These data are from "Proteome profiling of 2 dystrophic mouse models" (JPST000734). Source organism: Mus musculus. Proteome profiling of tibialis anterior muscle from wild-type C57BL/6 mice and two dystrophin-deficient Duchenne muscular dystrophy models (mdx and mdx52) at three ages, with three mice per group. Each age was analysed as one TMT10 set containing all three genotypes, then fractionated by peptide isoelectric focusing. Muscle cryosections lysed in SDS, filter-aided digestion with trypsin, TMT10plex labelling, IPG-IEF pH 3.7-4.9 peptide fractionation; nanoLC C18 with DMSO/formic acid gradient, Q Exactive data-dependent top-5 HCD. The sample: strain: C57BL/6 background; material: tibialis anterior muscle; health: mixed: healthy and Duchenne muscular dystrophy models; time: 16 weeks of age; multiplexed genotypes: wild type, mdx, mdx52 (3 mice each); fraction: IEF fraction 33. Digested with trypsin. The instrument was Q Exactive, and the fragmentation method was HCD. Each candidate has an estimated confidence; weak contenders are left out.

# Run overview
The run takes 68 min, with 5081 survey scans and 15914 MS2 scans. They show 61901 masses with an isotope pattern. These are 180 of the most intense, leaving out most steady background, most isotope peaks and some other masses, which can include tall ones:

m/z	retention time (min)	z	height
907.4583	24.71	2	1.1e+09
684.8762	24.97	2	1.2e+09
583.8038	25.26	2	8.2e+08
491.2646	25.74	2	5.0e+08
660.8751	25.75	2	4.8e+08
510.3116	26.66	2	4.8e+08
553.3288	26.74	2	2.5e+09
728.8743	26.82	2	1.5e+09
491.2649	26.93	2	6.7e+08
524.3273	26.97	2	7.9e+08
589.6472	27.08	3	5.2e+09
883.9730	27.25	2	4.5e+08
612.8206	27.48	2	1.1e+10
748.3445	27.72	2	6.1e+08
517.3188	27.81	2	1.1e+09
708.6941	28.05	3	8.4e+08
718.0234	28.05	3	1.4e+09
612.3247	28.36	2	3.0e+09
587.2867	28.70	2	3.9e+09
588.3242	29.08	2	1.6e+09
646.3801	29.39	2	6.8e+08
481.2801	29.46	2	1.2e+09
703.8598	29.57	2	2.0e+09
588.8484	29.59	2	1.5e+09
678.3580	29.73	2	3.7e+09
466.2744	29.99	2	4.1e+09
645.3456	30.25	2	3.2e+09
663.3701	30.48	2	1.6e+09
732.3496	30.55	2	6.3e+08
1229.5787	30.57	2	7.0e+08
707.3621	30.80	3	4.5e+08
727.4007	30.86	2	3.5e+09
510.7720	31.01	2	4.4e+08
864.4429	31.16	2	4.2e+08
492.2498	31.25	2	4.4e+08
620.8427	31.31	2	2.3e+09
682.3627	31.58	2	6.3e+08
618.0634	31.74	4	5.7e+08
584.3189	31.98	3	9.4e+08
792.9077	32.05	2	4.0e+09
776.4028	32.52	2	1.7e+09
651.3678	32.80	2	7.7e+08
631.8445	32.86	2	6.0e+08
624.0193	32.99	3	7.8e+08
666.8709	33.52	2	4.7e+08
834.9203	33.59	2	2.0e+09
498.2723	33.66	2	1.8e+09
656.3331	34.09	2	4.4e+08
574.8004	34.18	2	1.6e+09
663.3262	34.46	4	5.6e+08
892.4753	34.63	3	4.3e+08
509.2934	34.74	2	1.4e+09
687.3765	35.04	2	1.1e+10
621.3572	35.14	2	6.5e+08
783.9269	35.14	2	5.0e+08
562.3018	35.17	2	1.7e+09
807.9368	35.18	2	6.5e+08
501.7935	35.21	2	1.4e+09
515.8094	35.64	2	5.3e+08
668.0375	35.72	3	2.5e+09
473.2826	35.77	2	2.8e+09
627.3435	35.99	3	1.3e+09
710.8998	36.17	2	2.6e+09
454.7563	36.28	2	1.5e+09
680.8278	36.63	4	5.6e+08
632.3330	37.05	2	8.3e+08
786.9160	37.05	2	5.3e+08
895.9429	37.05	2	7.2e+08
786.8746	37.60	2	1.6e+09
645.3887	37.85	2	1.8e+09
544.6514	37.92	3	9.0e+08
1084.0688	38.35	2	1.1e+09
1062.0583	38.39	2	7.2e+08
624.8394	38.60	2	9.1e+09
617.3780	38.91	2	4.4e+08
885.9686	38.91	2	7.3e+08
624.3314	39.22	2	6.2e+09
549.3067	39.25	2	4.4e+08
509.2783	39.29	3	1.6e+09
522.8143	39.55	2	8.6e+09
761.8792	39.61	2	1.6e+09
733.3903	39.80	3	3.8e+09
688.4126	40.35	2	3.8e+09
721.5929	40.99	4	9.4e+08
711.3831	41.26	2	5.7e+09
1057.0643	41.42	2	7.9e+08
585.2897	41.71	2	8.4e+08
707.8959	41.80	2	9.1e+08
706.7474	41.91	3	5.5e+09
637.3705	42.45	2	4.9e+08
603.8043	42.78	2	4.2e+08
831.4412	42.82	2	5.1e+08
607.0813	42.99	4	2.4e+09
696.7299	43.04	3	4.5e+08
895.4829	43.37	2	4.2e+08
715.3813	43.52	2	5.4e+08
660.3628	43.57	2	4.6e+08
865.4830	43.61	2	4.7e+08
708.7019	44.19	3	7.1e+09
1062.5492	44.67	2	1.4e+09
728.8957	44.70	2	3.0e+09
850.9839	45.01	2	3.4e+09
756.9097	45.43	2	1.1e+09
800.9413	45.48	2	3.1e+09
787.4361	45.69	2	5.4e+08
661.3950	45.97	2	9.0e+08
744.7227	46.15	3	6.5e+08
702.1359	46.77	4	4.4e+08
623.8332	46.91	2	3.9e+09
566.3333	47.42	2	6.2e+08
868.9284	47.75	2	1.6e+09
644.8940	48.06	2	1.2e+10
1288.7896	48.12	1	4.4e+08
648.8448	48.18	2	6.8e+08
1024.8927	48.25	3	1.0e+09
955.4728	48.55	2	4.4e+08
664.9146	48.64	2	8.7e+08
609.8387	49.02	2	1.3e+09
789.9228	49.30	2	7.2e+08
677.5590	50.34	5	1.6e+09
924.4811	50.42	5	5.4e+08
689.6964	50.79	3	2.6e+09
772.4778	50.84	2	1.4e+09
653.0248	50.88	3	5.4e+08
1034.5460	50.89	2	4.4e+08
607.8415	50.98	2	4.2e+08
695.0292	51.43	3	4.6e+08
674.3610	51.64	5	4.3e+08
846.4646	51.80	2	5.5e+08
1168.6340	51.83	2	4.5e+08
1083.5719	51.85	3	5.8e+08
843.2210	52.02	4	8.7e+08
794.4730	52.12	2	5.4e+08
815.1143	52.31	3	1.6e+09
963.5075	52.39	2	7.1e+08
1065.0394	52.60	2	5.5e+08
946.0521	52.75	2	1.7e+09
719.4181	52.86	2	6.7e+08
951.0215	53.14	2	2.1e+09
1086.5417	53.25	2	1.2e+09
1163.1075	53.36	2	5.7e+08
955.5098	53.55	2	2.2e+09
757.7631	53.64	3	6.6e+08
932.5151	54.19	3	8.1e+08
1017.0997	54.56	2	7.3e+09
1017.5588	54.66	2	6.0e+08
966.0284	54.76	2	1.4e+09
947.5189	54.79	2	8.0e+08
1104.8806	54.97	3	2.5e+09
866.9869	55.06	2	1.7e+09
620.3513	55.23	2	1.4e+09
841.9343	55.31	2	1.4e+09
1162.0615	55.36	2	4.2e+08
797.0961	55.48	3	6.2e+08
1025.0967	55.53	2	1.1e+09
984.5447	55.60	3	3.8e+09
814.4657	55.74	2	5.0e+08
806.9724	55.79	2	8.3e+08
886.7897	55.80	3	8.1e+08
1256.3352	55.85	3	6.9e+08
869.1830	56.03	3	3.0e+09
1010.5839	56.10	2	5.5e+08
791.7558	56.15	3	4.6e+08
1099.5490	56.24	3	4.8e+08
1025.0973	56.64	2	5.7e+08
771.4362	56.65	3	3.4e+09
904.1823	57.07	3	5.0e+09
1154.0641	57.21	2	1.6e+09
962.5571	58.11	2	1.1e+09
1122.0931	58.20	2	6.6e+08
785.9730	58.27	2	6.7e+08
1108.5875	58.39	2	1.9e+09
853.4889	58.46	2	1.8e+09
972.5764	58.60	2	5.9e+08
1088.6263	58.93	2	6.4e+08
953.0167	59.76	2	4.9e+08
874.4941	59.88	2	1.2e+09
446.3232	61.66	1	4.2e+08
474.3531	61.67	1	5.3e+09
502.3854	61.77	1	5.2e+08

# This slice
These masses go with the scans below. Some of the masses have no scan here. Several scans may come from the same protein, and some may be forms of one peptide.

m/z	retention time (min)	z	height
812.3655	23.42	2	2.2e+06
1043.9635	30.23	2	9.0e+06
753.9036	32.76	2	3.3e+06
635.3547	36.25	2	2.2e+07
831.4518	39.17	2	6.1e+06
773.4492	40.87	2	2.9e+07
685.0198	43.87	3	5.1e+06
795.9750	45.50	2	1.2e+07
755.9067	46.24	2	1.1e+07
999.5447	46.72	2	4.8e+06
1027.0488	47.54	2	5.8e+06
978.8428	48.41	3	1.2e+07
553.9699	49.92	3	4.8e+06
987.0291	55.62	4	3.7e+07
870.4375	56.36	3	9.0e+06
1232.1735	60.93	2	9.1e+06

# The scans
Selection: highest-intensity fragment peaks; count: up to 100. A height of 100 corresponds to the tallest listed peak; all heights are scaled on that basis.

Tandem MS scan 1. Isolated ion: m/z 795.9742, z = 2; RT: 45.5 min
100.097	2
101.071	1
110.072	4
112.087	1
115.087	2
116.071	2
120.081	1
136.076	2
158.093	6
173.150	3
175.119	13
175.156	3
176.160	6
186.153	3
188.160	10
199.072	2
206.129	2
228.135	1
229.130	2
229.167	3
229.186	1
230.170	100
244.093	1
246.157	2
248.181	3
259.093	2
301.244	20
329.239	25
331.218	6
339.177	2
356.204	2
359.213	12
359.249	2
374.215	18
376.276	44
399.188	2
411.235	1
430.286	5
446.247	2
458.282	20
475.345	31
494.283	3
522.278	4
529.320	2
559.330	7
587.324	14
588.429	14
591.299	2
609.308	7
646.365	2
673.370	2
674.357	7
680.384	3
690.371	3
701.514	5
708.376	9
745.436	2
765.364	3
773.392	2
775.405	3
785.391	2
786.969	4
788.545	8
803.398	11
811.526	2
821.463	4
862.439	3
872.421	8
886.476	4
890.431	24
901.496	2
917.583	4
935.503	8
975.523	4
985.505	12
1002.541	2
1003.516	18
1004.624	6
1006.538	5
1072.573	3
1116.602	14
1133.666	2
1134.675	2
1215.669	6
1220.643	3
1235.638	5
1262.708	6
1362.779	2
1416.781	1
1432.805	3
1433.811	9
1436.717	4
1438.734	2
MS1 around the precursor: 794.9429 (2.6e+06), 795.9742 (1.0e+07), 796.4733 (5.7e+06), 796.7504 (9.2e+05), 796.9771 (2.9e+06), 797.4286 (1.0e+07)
Labelled peaks: 376.28 (y1 +K[+229.1629]), 475.35 (y2 +V), 588.43 (y3 +I), 701.51 (y4 +L), 788.55 (y5 +S), 917.58 (y6 +E), 1004.62 (y7 +S), 1133.67 (y8 +E), 1262.71 (y9 +E), 329.24 (b1 +[+229.1629]-V), 458.28 (b2 +E), 587.32 (b3 +E), 674.36 (b4 +S), 803.40 (b5 +E), 890.43 (b6 +S), 1003.52 (b7 +L), 1116.60 (b8 +I), 1215.67 (b9 +V), 359.25 (y1-17), 785.39 (b5-18), 872.42 (b6-18), 985.51 (b7-18), 301.24 (a1), 430.29 (a2), 559.33 (a3), 646.37 (a4), 775.41 (a5), 862.44 (a6), 975.52 (a7), 786.97 (prec-18^2+), 259.09 (EE internal), 230.17 (tag ion), 1134.68 (y8 isotope)
First choice: [+229.1629]-VEESESLIVK[+229.1629], 99%
From: Obscurin-like protein 1 (Obsl1, D3YYU8)

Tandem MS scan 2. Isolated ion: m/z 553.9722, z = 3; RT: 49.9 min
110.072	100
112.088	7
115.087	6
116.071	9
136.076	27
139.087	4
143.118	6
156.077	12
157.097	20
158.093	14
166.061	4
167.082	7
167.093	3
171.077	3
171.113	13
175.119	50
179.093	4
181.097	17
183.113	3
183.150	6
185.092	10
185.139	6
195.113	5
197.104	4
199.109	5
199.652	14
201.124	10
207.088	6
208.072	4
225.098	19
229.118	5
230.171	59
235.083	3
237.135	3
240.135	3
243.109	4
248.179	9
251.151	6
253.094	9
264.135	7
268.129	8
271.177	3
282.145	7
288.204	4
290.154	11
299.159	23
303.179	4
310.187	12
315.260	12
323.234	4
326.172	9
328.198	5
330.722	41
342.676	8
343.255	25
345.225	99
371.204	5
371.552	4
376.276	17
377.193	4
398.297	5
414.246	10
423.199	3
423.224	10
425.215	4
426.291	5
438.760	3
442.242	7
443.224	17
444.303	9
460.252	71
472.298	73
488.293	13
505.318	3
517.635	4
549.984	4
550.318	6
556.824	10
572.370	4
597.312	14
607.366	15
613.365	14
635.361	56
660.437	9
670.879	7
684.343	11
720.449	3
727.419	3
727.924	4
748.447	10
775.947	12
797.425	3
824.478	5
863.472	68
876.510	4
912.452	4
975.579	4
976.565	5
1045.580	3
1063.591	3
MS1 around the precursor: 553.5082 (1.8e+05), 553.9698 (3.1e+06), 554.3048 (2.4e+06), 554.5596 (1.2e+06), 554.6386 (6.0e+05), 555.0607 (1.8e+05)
Labelled peaks: 175.12 (y1 +R), 288.20 (y2 +L), 345.23 (y3 +G), 460.25 (y4 +N[+0.9840]), 597.31 (y5 +H), 299.16 (y5^2+), 684.34 (y6 +S), 342.68 (y6^2+), 797.43 (y7 +L), 912.45 (y8 +D), 343.26 (b1 +[+229.1629]-I), 472.30 (b2 +E), 635.36 (b3 +Y), 748.45 (b4 +L), 863.47 (b5 +D), 976.57 (b6 +L), 1063.59 (b7 +S), 158.09 (y1-17), 271.18 (y2-17), 328.20 (y3-17), 442.24 (y4-18), 443.22 (y4-17), 1045.58 (b7-18), 315.26 (a1), 444.30 (a2), 607.37 (a3), 720.45 (a4), 143.12 (GL-28 internal), 171.11 (GL internal), 183.11 (LS-18 internal), 197.10 (SH-28 internal), 201.12 (LS internal), 207.09 (SH-18 internal), 225.10 (SH internal), 229.12 (LD internal), 253.09 (HN[+0.9840] internal), 423.20 (HN[+0.9840]GL internal), 110.07 (immonium H), 112.09 (immonium R-17), 136.08 (immonium Y), 230.17 (tag ion)
First choice: [+229.1629]-IEYLDLSHN[+0.9840]GLR, 90%
From: Nischarin (Nisch, Q80TM9)

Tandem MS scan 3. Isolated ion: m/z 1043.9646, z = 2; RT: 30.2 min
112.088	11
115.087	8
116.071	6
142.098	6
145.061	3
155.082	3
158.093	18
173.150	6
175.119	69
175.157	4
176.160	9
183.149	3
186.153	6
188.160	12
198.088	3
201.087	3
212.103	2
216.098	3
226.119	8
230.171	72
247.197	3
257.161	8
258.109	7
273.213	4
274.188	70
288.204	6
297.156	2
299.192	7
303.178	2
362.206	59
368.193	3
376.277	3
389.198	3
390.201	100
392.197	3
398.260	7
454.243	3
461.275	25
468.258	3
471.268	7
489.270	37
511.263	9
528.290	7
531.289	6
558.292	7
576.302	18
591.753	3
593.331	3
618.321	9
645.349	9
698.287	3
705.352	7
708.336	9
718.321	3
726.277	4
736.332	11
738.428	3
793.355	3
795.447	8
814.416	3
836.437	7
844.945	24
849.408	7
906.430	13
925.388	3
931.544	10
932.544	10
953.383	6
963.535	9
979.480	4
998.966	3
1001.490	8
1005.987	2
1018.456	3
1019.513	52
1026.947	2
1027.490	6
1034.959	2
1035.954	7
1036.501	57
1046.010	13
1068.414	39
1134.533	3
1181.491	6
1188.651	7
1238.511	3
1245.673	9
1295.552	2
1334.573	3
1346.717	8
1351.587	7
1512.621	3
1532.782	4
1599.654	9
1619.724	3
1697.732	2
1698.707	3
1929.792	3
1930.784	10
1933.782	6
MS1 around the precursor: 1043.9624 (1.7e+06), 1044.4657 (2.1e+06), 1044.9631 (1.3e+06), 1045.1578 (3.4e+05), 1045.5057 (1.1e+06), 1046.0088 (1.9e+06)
Labelled peaks: 175.12 (y1 +R), 274.19 (y2 +V), 531.29 (y5 +GAE), 618.32 (y6 +S), 705.35 (y7 +S), 849.41 (y9 +GS), 906.43 (y10 +G), 1019.51 (y11 +L), 1134.53 (y12 +D), 1351.59 (y14 +GC[+57.0215]), 1697.73 (y17 +VSC[+57.0215]), 390.20 (b1 +[+229.1629]-C[+57.0215]), 489.27 (b2 +V), 576.30 (b3 +S), 736.33 (b4 +C[+57.0215]), 793.36 (b5 +G), 953.38 (b6 +C[+57.0215]), 1068.41 (b7 +D), 1181.49 (b8 +L), 1238.51 (b9 +G), 158.09 (y1-17), 257.16 (y2-17), 1334.57 (y14-17), 558.29 (b3-18), 718.32 (b4-18), 362.21 (a1), 461.28 (a2), 708.34 (a4), 925.39 (a6), 1034.96 (prec-18^2+), 145.06 (GS internal), 198.09 (SGA-18 internal), 201.09 (AE internal), 216.10 (SGA internal), 258.11 (GAE internal), 112.09 (immonium R-17), 230.17 (tag ion)
First choice: [+229.1629]-C[+57.0215]VSC[+57.0215]GC[+57.0215]DLGGSSSGAEVR, 99%
From: LIM domain only 7 (Lmo7, A0AAQ4VMW3)

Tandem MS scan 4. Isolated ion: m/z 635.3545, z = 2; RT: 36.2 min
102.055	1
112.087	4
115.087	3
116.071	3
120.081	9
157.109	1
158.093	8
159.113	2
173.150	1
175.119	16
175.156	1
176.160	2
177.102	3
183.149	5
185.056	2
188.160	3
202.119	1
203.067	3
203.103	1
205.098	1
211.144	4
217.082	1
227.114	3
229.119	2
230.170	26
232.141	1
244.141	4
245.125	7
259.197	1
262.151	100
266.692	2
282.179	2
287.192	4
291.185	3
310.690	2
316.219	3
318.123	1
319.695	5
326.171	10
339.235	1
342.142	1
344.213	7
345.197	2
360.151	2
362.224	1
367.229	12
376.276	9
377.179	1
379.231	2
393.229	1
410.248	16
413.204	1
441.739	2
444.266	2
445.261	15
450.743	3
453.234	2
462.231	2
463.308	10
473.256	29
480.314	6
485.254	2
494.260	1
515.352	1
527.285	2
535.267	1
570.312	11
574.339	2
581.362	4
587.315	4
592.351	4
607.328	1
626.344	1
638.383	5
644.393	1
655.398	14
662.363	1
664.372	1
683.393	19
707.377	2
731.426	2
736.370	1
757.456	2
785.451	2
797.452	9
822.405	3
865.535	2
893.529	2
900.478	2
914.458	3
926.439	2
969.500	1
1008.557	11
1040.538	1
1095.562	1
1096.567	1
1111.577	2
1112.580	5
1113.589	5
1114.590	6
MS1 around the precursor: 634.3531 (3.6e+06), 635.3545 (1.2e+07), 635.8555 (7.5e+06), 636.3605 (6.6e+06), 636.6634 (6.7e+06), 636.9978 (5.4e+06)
Labelled peaks: 175.12 (y1 +R), 262.15 (y2 +S), 377.18 (y3 +D), 587.32 (y5 +PL), 797.45 (y7 +PL), 287.19 (b1 +[+229.1629]-G), 344.21 (b2 +G), 473.26 (b3 +E), 570.31 (b4 +P), 683.39 (b5 +L), 893.53 (b7 +PL), 1008.56 (b8 +D), 157.11 (y1-18), 158.09 (y1-17), 244.14 (y2-18), 245.13 (y2-17), 360.15 (y3-17), 259.20 (a1), 316.22 (a2), 445.26 (a3), 655.40 (a5), 865.54 (a7), 626.34 (prec-18^2+), 183.15 (PL-28 internal), 185.06 (DS-18 internal), 203.07 (DS internal), 211.14 (PL internal), 229.12 (LD internal), 326.17 (PLD internal), 413.20 (PLDS internal), 102.06 (immonium E), 112.09 (immonium R-17), 230.17 (tag ion)
First choice: [+229.1629]-GGEPLPLDSR, 99%
From: Obscurin-like protein 1 (Obsl1, D3YYU8)

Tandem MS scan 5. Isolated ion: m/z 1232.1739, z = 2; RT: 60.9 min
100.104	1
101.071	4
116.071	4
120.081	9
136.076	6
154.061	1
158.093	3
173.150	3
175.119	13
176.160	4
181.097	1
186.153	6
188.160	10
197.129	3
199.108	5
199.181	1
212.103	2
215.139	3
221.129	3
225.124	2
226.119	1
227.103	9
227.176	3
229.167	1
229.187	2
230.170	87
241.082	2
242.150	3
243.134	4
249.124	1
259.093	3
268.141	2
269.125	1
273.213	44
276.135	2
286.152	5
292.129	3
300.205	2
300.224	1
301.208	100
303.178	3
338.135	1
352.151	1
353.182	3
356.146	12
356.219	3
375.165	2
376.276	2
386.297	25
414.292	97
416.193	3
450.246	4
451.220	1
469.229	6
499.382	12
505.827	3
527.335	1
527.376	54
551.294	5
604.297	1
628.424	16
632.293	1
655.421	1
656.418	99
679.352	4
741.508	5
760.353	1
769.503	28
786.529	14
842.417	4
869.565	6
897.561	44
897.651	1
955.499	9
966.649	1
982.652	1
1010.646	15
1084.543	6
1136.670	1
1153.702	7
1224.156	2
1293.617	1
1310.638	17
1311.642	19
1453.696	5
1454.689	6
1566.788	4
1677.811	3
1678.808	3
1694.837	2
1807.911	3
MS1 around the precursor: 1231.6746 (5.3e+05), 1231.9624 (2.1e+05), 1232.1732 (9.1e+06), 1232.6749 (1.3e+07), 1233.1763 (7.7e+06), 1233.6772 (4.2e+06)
Labelled peaks: 175.12 (y1 +R), 303.18 (y2 +Q), 450.25 (y3 +F), 551.29 (y4 +T), 679.35 (y5 +Q), 842.42 (y6 +Y), 955.50 (y7 +L), 1084.54 (y8 +E), 1310.64 (y10 +PE), 1453.70 (y11 +E[+14.0157]), 1566.79 (y12 +L), 1694.84 (y13 +Q), 1807.91 (y14 +L), 301.21 (b1 +[+229.1629]-A), 414.29 (b2 +L), 527.38 (b3 +L), 656.42 (b4 +E), 769.50 (b5 +L), 897.56 (b6 +Q), 1010.65 (b7 +L), 1153.70 (b8 +E[+14.0157]), 158.09 (y1-17), 286.15 (y2-17), 1293.62 (y10-17), 1677.81 (y13-17), 1136.67 (b8-17), 273.21 (a1), 386.30 (a2), 499.38 (a3), 628.42 (a4), 741.51 (a5), 869.57 (a6), 982.65 (a7), 199.11 (PE-28 internal), 199.18 (LL-28 internal), 215.14 (LE-28 internal), 221.13 (TF-28 internal), 225.12 (LE-18 internal), 227.10 (PE internal), 227.18 (LL internal), 241.08 (EE-18 internal), 242.15 (LQ internal), 243.13 (LE internal), 249.12 (TF internal), 259.09 (EE internal), 276.14 (FQ internal), 292.13 (YQ internal), 338.14 (PEE-18 internal), 356.15 (PEE internal), 356.22 (LLE internal), 469.23 (PEEL internal), 632.29 (PEELY internal), 760.35 (PEELYQ internal), 101.07 (immonium Q), 120.08 (immonium F), 136.08 (immonium Y), 230.17 (tag ion), 1311.64 (y10 isotope), 1454.69 (y11 isotope), 1678.81 (y13-17 isotope)
First choice: [+229.1629]-ALLELQLE[+14.0157]PEELYQTFQR, 45% or [+229.1629]-ALLELQLE[+14.0157]PEEIYQTFQR, 45%
Leucine and isoleucine cannot be told apart here.
From: Elongation factor 2 (Eef2, P58252)

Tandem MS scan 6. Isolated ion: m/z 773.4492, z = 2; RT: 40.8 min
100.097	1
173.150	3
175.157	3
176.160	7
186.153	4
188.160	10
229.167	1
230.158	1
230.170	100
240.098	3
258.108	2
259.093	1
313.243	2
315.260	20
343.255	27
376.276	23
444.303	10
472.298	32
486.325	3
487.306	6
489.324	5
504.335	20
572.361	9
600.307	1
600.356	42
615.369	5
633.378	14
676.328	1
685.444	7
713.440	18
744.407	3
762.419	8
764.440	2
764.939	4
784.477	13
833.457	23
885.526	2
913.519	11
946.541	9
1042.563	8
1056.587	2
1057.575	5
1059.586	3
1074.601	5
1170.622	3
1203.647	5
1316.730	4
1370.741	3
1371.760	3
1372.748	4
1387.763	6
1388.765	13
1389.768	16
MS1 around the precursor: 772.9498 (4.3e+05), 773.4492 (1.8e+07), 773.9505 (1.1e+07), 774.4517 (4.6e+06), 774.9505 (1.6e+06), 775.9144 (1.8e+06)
Labelled peaks: 376.28 (y1 +K[+229.1629]), 504.34 (y2 +Q), 633.38 (y3 +E), 762.42 (y4 +E), 833.46 (y5 +A), 946.54 (y6 +I), 1074.60 (y7 +Q), 1203.65 (y8 +E), 343.26 (b1 +[+229.1629]-L), 472.30 (b2 +E), 600.36 (b3 +Q), 713.44 (b4 +I), 784.48 (b5 +A), 913.52 (b6 +E), 1042.56 (b7 +E), 1170.62 (b8 +Q), 486.33 (y2-18), 487.31 (y2-17), 615.37 (y3-18), 744.41 (y4-18), 1056.59 (y7-18), 1057.58 (y7-17), 315.26 (a1), 444.30 (a2), 572.36 (a3), 685.44 (a4), 885.53 (a6), 764.44 (prec-18^2+), 764.94 (prec-17^2+), 240.10 (EQ-18 internal), 258.11 (EQ internal), 259.09 (EE internal), 230.17 (tag ion)
First choice: [+229.1629]-LEQIAEEQK[+229.1629], 99%
From: RNA-binding protein Raly (Raly, Q64012)

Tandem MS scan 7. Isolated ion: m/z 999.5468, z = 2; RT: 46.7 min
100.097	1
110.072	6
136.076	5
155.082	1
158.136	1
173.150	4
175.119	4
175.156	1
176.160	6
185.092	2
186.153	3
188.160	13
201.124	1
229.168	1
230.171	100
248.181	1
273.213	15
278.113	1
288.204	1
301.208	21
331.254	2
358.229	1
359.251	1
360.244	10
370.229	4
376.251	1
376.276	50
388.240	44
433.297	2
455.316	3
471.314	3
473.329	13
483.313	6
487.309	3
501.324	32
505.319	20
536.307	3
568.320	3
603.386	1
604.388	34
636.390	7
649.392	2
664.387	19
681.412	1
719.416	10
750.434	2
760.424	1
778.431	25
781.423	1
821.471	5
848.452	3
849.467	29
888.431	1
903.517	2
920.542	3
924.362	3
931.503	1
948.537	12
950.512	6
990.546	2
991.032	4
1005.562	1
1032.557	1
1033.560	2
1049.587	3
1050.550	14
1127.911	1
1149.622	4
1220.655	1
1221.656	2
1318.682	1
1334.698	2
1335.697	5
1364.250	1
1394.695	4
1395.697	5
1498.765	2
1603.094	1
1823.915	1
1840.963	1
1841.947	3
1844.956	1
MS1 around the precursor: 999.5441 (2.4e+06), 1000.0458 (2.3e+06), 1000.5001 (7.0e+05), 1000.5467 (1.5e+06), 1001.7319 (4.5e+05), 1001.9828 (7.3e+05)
Labelled peaks: 376.28 (y1 +K[+229.1629]), 505.32 (y2 +E), 604.39 (y3 +V), 719.42 (y4 +D), 848.45 (y5 +E), 1050.55 (y7 +TT), 1149.62 (y8 +V), 1220.66 (y9 +A), 1334.70 (y10 +N), 301.21 (b1 +[+229.1629]-A), 388.24 (b2 +S), 501.32 (b3 +L), 664.39 (b4 +Y), 778.43 (b5 +N), 849.47 (b6 +A), 948.54 (b7 +V), 1049.59 (b8 +T), 1394.70 (b11 +TED), 359.25 (y1-17), 487.31 (y2-18), 370.23 (b2-18), 483.31 (b3-18), 760.42 (b5-18), 931.50 (b7-17), 1032.56 (b8-17), 273.21 (a1), 360.24 (a2), 473.33 (a3), 636.39 (a4), 750.43 (a5), 821.47 (a6), 920.54 (a7), 990.55 (prec-18^2+), 991.03 (prec-17^2+), 201.12 (SL internal), 278.11 (YN internal), 136.08 (immonium Y), 230.17 (tag ion), 1033.56 (b8-17 isotope), 1221.66 (y9 isotope), 1395.70 (b11 isotope)
First choice: [+229.1629]-ASLYNAVTTEDVEK[+229.1629], 99%
From: Phosphoserine aminotransferase (Psat1, Q99K85)

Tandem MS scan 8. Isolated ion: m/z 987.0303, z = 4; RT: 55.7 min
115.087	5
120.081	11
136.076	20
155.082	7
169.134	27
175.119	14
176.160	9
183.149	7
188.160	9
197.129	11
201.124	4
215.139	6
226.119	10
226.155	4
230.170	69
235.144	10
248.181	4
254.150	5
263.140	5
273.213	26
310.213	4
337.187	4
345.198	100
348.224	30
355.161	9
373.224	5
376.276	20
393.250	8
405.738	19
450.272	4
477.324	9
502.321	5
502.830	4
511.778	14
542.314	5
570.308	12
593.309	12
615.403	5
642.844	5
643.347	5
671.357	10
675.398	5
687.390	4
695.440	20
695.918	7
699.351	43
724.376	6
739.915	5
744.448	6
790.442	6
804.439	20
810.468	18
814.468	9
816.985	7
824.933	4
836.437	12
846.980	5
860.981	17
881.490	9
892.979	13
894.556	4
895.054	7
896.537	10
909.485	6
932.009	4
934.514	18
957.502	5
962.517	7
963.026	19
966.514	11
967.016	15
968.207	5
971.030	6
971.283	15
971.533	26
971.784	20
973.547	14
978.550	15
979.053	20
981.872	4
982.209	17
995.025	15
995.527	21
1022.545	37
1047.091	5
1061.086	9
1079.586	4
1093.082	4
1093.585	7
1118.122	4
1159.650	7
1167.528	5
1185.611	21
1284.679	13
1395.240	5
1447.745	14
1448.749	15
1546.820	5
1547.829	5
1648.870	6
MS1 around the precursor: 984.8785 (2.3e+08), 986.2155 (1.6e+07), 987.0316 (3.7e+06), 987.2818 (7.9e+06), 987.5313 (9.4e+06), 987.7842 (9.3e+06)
Labelled peaks: 175.12 (y1 +R), 695.44 (y3 +K[+229.1629]Y), 348.22 (y3^2+), 810.47 (y4 +D), 405.74 (y4^2+), 1022.55 (y6 +PD), 511.78 (y6^2+), 1185.61 (y7 +Y), 593.31 (y7^2+), 1284.68 (y8 +V), 642.84 (y8^2+), 1447.75 (y9 +Y), 724.38 (y9^2+), 1546.82 (y10 +V), 345.20 (b1 +[+229.1629]-D), 570.31 (b3 +PQ), 699.35 (b4 +E), 909.49 (b6 +PI), 836.44 (b10^2+), 892.98 (b11^2+ +I), 966.51 (b12^2+ +F), 995.03 (b13^2+ +G), 1093.08 (b15^2+ +PV), 957.50 (b12-18^2+), 542.31 (a3), 671.36 (a4), 881.49 (a6), 971.03 (prec-64^4+), 155.08 (GP internal), 169.13 (PV-28 internal), 197.13 (PV internal), 201.12 (TV internal), 215.14 (LT internal), 226.12 (PQ internal), 235.14 (VY-28 internal), 254.15 (GPV internal), 263.14 (VY internal), 310.21 (PVL internal), 355.16 (PQE internal), 120.08 (immonium F), 136.08 (immonium Y), 230.17 (tag ion), 643.35 (y8^2+ isotope), 967.02 (b12^2+ isotope), 971.28 (prec-64^4+ isotope), 971.53 (prec-64^4+ 2nd isotope), 971.78 (prec-64^4+ 3rd isotope), 995.53 (b13^2+ isotope), 1093.59 (b15^2+ isotope), 1448.75 (y9 isotope), 1547.83 (y10 isotope)
First choice: [+229.1629]-DPQEPIM[+15.9949]K[+229.1629]EEIFGPVLTVYVYPDDK[+229.1629]YR, 99%
From: Delta-1-pyrroline-5-carboxylate dehydrogenase, mitochondrial (Aldh4a1, Q8CHT0)

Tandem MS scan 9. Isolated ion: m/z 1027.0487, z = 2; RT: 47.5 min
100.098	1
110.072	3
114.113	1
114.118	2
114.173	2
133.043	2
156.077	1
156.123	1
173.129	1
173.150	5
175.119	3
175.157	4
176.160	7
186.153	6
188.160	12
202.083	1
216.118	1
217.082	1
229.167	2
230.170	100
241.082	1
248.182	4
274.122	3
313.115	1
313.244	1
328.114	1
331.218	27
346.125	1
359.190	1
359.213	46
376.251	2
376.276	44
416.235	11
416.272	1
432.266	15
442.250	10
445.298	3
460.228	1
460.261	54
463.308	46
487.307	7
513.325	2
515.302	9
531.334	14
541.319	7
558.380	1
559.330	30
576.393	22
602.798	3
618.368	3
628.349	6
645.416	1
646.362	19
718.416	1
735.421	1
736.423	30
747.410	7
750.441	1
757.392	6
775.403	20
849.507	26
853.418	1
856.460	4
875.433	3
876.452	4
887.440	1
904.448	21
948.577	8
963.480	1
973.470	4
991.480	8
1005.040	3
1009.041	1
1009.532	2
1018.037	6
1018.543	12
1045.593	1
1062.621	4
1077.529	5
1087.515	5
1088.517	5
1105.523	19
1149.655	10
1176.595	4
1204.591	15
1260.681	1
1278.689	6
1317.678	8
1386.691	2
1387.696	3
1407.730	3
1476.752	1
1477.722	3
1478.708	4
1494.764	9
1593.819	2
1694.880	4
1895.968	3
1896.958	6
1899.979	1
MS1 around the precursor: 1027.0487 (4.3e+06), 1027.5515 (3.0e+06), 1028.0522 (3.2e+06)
Labelled peaks: 376.28 (y1 +K[+229.1629]), 463.31 (y2 +S), 576.39 (y3 +L), 736.42 (y4 +C[+57.0215]), 849.51 (y5 +L), 948.58 (y6 +V), 1062.62 (y7 +N), 1149.66 (y8 +S), 1278.69 (y9 +E), 1407.73 (y10 +E), 1494.76 (y11 +S), 1694.88 (y13 +TV), 359.21 (b1 +[+229.1629]-E), 460.26 (b2 +T), 559.33 (b3 +V), 646.36 (b4 +S), 775.40 (b5 +E), 904.45 (b6 +E), 991.48 (b7 +S), 1105.52 (b8 +N), 1204.59 (b9 +V), 1317.68 (b10 +L), 445.30 (y2-18), 558.38 (y3-18), 718.42 (y4-18), 1045.59 (y7-17), 1260.68 (y9-18), 1476.75 (y11-18), 442.25 (b2-18), 541.32 (b3-18), 628.35 (b4-18), 757.39 (b5-18), 973.47 (b7-18), 1087.52 (b8-18), 331.22 (a1), 432.27 (a2), 531.33 (a3), 618.37 (a4), 747.41 (a5), 876.45 (a6), 963.48 (a7), 1077.53 (a8), 1176.60 (a9), 1018.04 (prec-18^2+), 1018.54 (prec-17^2+), 202.08 (SN internal), 217.08 (SE internal), 274.12 (LC[+57.0215] internal), 328.11 (SEE-18 internal), 346.13 (SEE internal), 133.04 (immonium C(cam)), 230.17 (tag ion), 1088.52 (b8-18 isotope)
First choice: [+229.1629]-ETVSEESNVLC[+57.0215]LSK[+229.1629], 99%
From: Elongation factor 2 (Eef2, P58252)

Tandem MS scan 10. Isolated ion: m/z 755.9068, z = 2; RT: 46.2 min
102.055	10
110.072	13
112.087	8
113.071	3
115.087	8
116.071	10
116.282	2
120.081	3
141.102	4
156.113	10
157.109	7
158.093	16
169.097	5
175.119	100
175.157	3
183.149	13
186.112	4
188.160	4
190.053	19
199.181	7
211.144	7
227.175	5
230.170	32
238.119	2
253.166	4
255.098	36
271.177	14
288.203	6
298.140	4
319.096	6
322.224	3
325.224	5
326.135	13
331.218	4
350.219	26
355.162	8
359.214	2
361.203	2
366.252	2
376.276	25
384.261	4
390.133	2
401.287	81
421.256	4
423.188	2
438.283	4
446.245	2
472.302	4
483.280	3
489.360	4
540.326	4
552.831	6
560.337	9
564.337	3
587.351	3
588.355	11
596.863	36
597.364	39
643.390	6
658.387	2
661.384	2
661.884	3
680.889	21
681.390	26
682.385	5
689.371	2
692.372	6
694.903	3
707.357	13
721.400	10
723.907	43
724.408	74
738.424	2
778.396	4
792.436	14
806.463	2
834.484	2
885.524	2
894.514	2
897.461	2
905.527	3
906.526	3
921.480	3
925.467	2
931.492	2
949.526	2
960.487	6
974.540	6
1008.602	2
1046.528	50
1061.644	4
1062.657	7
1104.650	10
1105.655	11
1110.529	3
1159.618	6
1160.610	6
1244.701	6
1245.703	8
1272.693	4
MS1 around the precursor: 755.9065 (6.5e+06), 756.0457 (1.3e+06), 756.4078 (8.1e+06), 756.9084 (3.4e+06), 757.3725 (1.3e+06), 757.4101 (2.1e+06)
Labelled peaks: 175.12 (y1 +R), 288.20 (y2 +L), 401.29 (y3 +I), 587.35 (y5 +AD), 658.39 (y6 +A), 596.86 (y11^2+), 661.38 (y12^2+ +E), 190.05 (b1 +[+42.0106]-M[+15.9949]), 319.10 (b2 +E), 390.13 (b3 +A), 1110.53 (b10), 157.11 (y1-18), 158.09 (y1-17), 271.18 (y2-17), 384.26 (y3-17), 894.51 (y8-17), 1104.65 (y10-17), 552.83 (y10-17^2+), 255.10 (b2-64), 326.14 (b3-64), 423.19 (b4-64), 692.37 (b6-64), 1046.53 (b10-64), 1159.62 (b11-64), 1272.69 (b12-64), 723.91 (prec-64^2+), 298.14 (EAP internal), 355.16 (PAAD internal), 438.28 (APLR internal), 102.06 (immonium E), 112.09 (immonium R-17), 597.36 (y11^2+ isotope), 724.41 (prec-64^2+ isotope), 1105.66 (y10-17 isotope)
First choice: [+42.0106]-M[+15.9949]EAPLRPAADILR, 99%
From: Mitogen-activated protein kinase kinase kinase kinase 5 (Map4k5, Q8BPM2)

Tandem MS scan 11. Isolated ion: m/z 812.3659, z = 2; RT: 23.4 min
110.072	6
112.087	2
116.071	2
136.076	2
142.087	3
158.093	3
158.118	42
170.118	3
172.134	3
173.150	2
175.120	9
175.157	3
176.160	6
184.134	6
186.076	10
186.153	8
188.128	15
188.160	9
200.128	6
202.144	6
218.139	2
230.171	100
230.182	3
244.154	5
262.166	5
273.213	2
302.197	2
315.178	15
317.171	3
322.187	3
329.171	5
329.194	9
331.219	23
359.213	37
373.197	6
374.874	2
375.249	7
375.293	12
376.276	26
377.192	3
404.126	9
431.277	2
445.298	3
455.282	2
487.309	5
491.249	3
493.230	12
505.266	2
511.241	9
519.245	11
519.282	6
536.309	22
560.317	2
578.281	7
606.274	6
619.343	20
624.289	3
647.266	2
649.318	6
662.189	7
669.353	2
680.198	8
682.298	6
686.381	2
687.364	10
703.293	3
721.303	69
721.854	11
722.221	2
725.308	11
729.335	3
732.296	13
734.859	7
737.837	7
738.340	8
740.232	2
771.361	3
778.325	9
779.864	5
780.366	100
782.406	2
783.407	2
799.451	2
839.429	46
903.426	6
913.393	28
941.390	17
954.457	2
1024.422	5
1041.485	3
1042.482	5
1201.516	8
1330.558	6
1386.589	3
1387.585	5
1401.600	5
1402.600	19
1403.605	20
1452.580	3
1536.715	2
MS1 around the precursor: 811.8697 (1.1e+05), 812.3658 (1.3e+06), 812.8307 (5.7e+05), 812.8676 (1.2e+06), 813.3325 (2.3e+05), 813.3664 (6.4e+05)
Labelled peaks: 376.28 (y1 +K[+229.1629]), 536.31 (y2 +C[+57.0215]), 903.43 (y5 +GYM[+15.9949]), 359.21 (b1 +[+229.1629]-E), 519.25 (b2 +C[+57.0215]), 606.27 (b3 +S), 721.30 (b4 +D), 778.33 (b5 +G), 941.39 (b6 +Y), 519.28 (y2-17), 619.34 (y3-64), 782.41 (y4-64), 839.43 (y5-64), 954.46 (y6-64), 1041.49 (y7-64), 1201.52 (y8-64), 703.29 (b4-18), 1024.42 (b7-64), 331.22 (a1), 491.25 (a2), 578.28 (a3), 913.39 (a6), 780.37 (prec-64^2+), 136.08 (immonium Y), 230.17 (tag ion)
First choice: [+229.1629]-EC[+57.0215]SDGYM[+15.9949]C[+57.0215]K[+229.1629], 99%
From: Ubiquitin-like-conjugating enzyme ATG10 (Atg10, Q8R1P4)

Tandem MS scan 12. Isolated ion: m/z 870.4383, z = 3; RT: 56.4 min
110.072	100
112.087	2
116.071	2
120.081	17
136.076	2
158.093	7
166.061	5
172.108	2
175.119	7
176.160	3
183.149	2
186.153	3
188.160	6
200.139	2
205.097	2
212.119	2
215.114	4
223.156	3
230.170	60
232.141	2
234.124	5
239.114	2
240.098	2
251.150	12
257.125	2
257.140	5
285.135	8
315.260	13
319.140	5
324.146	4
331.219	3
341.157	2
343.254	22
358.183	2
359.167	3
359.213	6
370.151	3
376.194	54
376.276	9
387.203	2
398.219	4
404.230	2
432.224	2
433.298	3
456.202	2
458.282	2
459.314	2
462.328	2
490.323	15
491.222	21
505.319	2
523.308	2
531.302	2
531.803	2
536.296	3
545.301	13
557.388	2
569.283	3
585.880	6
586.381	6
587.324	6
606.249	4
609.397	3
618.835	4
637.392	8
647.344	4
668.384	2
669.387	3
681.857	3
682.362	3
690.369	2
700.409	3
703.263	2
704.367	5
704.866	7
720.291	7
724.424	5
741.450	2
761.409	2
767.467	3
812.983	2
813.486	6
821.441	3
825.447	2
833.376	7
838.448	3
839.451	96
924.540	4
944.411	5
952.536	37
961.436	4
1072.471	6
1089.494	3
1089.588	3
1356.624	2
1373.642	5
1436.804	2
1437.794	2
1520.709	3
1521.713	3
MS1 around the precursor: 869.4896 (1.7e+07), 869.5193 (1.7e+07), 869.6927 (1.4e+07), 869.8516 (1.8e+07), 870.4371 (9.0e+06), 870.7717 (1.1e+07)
Labelled peaks: 175.12 (y1 +R), 232.14 (y2 +G), 376.19 (y4 +GS), 491.22 (y5 +D), 606.25 (y6 +D), 720.29 (y7 +N), 833.38 (y8 +I), 961.44 (y9 +Q), 1089.49 (y10 +Q), 1373.64 (y13 +GNI), 1520.71 (y14 +F), 343.25 (b1 +[+229.1629]-I), 490.32 (b2 +F), 637.39 (b3 +F), 724.42 (b4 +S), 839.45 (b5 +D), 952.54 (b6 +I), 1089.59 (b7 +H), 545.30 (b7^2+), 618.84 (b8^2+ +F), 647.34 (b9^2+ +G), 704.37 (b10^2+ +N), 158.09 (y1-17), 215.11 (y2-17), 358.18 (y4-18), 359.17 (y4-17), 703.26 (y7-17), 944.41 (y9-17), 1072.47 (y10-17), 1356.62 (y13-17), 821.44 (b5-18), 536.30 (b7-18^2+), 315.26 (a1), 462.33 (a2), 609.40 (a3), 924.54 (a6), 205.10 (FG internal), 223.16 (IH-28 internal), 251.15 (IH internal), 257.13 (QQ internal), 257.14 (HF-28 internal), 285.14 (HF internal), 319.14 (FGN internal), 398.22 (IHF internal), 432.22 (FGNI internal), 456.20 (HFGN internal), 110.07 (immonium H), 112.09 (immonium R-17), 120.08 (immonium F), 230.17 (tag ion), 704.87 (b10^2+ isotope), 1521.71 (y14 isotope)
First choice: [+229.1629]-IFFSDIHFGNIQQINDDGSGR, 99%
From: Prolow-density lipoprotein receptor-related protein 1 (Lrp1, Q91ZX7)

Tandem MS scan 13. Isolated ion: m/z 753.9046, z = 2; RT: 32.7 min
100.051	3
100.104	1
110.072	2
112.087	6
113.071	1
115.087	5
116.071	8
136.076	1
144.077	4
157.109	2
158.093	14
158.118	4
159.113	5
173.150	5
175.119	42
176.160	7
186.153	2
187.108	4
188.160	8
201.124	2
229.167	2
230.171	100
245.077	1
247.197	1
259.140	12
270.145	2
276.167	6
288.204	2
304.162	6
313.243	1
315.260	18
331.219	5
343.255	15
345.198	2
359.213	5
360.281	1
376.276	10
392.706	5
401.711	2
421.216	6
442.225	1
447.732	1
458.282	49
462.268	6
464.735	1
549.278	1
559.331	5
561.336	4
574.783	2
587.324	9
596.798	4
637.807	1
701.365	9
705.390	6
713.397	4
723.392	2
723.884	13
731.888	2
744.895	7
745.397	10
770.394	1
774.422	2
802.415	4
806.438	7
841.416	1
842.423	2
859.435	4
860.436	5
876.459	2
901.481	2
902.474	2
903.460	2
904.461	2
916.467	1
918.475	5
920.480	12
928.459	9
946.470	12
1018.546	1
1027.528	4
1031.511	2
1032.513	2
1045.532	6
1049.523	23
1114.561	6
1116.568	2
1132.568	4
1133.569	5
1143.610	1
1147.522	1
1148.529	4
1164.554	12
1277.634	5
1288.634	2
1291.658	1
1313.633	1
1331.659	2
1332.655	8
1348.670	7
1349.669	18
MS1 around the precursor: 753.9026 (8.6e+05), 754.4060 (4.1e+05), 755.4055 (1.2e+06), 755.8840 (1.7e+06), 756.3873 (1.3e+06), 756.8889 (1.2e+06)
Labelled peaks: 175.12 (y1 +R), 276.17 (y2 +T), 462.27 (y4 +SV), 561.34 (y5 +V), 705.39 (y7 +GS), 806.44 (y8 +T), 920.48 (y9 +N), 1049.52 (y10 +E), 1164.55 (y11 +N[+0.9840]), 343.26 (b1 +[+229.1629]-I), 458.28 (b2 +N[+0.9840]), 587.32 (b3 +E), 701.37 (b4 +N), 802.42 (b5 +T), 859.44 (b6 +G), 946.47 (b7 +S), 1045.53 (b8 +V), 1132.57 (b9 +S), 157.11 (y1-18), 158.09 (y1-17), 259.14 (y2-17), 902.47 (y9-18), 903.46 (y9-17), 1031.51 (y10-18), 1147.52 (y11-17), 928.46 (b7-18), 1027.53 (b8-18), 1114.56 (b9-18), 315.26 (a1), 559.33 (a3), 774.42 (a5), 918.48 (a7), 744.90 (prec-18^2+), 745.40 (prec-17^2+), 159.11 (SV-28 internal), 187.11 (SV internal), 201.12 (VT internal), 245.08 (N[+0.9840]E internal), 112.09 (immonium R-17), 230.17 (tag ion), 904.46 (y9-17 isotope), 1032.51 (y10-18 isotope), 1133.57 (b9 isotope)
First choice: [+229.1629]-IN[+0.9840]ENTGSVSVTR, 99%
From: Cadherin-13 (Cdh13, Q9WTR5)

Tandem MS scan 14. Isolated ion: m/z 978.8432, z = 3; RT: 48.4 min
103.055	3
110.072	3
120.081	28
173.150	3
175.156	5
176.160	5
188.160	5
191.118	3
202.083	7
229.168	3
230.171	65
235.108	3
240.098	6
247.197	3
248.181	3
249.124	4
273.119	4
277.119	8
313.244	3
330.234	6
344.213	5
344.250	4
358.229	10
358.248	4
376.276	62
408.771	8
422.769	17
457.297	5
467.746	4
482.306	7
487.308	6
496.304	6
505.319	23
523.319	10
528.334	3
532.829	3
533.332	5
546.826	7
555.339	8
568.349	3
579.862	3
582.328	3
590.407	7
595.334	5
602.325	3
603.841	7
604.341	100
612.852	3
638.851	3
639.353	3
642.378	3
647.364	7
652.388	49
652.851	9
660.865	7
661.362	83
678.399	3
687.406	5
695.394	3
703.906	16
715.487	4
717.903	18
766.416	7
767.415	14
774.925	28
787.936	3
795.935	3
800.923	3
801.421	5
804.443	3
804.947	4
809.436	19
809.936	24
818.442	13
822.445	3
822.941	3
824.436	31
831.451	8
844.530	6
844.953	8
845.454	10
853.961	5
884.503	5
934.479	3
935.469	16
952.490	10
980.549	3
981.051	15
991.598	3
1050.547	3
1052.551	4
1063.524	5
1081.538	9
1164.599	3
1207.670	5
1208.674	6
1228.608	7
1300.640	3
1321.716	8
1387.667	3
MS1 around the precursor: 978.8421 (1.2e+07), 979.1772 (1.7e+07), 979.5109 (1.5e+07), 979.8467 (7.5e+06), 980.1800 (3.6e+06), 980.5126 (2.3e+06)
Labelled peaks: 376.28 (y1 +K[+229.1629]), 505.32 (y2 +E), 652.39 (y3 +F), 767.42 (y4 +D), 824.44 (y5 +G), 952.49 (y6 +Q), 1081.54 (y7 +E), 1228.61 (y8 +F), 358.23 (b1 +[+229.1629]-Q), 715.49 (b2 +K[+229.1629]), 358.25 (b2^2+), 844.53 (b3 +E), 422.77 (b3^2+), 991.60 (b4 +F), 496.30 (b4^2+), 546.83 (b5^2+ +T), 1207.67 (b6 +D), 604.34 (b6^2+), 1321.72 (b7 +N), 661.36 (b7^2+), 717.90 (b8^2+ +I), 774.93 (b9^2+ +N), 818.44 (b10^2+ +S), 853.96 (b11^2+ +A), 487.31 (y2-18), 934.48 (y6-18), 935.47 (y6-17), 467.75 (y6-18^2+), 1063.52 (y7-18), 595.33 (b6-18^2+), 652.85 (b7-17^2+), 766.42 (b9-17^2+), 809.44 (b10-18^2+), 809.94 (b10-17^2+), 844.95 (b11-18^2+), 845.45 (b11-17^2+), 330.23 (a1), 202.08 (NS internal), 249.12 (FT internal), 273.12 (NSA internal), 277.12 (EF internal), 120.08 (immonium F), 230.17 (tag ion), 1208.67 (b6 isotope)
First choice: [+229.1629]-QK[+229.1629]EFTDNINSAFEQGDFEK[+229.1629], 99%
From: Iron-sulfur cluster co-chaperone protein HscB (Hscb, Q8K3A0)

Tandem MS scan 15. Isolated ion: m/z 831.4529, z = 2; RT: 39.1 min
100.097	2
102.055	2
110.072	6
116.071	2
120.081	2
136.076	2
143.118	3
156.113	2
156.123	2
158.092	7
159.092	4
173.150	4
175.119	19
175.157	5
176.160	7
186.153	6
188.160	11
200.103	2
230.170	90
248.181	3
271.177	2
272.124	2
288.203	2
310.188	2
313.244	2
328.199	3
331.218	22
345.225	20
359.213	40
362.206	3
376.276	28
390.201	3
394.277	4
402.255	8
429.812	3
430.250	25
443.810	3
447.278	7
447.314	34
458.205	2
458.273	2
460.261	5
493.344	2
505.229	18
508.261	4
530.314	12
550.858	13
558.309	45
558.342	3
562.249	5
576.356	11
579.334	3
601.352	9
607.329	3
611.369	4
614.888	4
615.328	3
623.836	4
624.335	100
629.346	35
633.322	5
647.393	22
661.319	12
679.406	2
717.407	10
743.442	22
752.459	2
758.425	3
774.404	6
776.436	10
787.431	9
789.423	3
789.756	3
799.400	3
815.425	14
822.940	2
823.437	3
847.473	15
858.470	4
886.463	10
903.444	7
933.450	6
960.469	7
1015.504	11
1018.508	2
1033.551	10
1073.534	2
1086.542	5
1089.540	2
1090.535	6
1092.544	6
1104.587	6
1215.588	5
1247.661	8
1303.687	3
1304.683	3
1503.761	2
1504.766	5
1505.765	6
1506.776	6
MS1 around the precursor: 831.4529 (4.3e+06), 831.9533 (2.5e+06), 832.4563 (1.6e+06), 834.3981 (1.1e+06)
Labelled peaks: 376.28 (y1 +K[+229.1629]), 447.31 (y2 +A), 576.36 (y3 +E), 647.39 (y4 +A), 776.44 (y5 +E), 847.47 (y6 +A), 1033.55 (y7 +W), 1104.59 (y8 +A), 1303.69 (y10 +AQ), 359.21 (b1 +[+229.1629]-E), 430.25 (b2 +A), 558.31 (b3 +Q), 629.35 (b4 +A), 815.43 (b5 +W), 886.46 (b6 +A), 1015.50 (b7 +E), 1086.54 (b8 +A), 1215.59 (b9 +E), 558.34 (y3-18), 758.43 (y5-18), 331.22 (a1), 402.26 (a2), 530.31 (a3), 601.35 (a4), 787.43 (a5), 858.47 (a6), 822.94 (prec-17^2+), 200.10 (AQ internal), 272.12 (AEA internal), 458.21 (AWAE internal), 102.06 (immonium E), 159.09 (immonium W), 230.17 (tag ion), 823.44 (prec-17^2+ isotope), 1304.68 (y10 isotope)
First choice: [+229.1629]-EAQAWAEAEAK[+229.1629], 99%
From: LIM domain only 7 (Lmo7, A0AAQ4VMW3)

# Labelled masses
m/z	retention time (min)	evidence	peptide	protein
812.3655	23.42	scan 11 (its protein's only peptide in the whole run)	[+229.1629]-EC[+57.0215]SDGYM[+15.9949]C[+57.0215]K[+229.1629]	Atg10 (rests on one peptide)
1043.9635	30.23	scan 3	[+229.1629]-C[+57.0215]VSC[+57.0215]GC[+57.0215]DLGGSSSGAEVR	Lmo7
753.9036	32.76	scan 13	[+229.1629]-IN[+0.9840]ENTGSVSVTR	Cdh13
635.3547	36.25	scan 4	[+229.1629]-GGEPLPLDSR	Obsl1
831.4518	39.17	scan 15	[+229.1629]-EAQAWAEAEAK[+229.1629]	Lmo7
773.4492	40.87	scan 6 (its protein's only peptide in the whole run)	[+229.1629]-LEQIAEEQK[+229.1629]	Raly (rests on one peptide)
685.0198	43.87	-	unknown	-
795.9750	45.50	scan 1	[+229.1629]-VEESESLIVK[+229.1629]	Obsl1
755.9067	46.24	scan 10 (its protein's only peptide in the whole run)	[+42.0106]-M[+15.9949]EAPLRPAADILR	Map4k5 (rests on one peptide)
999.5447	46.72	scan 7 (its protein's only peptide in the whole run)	[+229.1629]-ASLYNAVTTEDVEK[+229.1629]	Psat1 (rests on one peptide)
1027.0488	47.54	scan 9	[+229.1629]-ETVSEESNVLC[+57.0215]LSK[+229.1629]	Eef2
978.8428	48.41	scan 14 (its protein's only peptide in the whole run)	[+229.1629]-QK[+229.1629]EFTDNINSAFEQGDFEK[+229.1629]	Hscb (rests on one peptide)
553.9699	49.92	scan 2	[+229.1629]-IEYLDLSHN[+0.9840]GLR	Nisch
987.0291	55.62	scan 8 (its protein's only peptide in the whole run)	[+229.1629]-DPQEPIM[+15.9949]K[+229.1629]EEIFGPVLTVYVYPDDK[+229.1629]YR	Aldh4a1 (rests on one peptide)
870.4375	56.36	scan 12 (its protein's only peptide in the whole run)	[+229.1629]-IFFSDIHFGNIQQINDDGSGR	Lrp1 (rests on one peptide)
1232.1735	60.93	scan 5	[+229.1629]-ALLELQLE[+14.0157]PEELYQTFQR (I or L uncertain)	Eef2

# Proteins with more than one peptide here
- Scans 1 and 4: 2 peptides of Obscurin-like protein 1 (Obsl1, D3YYU8). These scans cover residues 756-765 and 1394-1403 of its 1804 residues.
- Scans 3 and 15: 2 peptides of LIM domain only 7 (Lmo7, A0AAQ4VMW3). These scans cover residues 1370-1380 and 1673-1690 of its 1713 residues.
- Scans 5 and 9: 2 peptides of Elongation factor 2 (Eef2, P58252). These scans cover residues 163-180 and 581-594 of its 858 residues.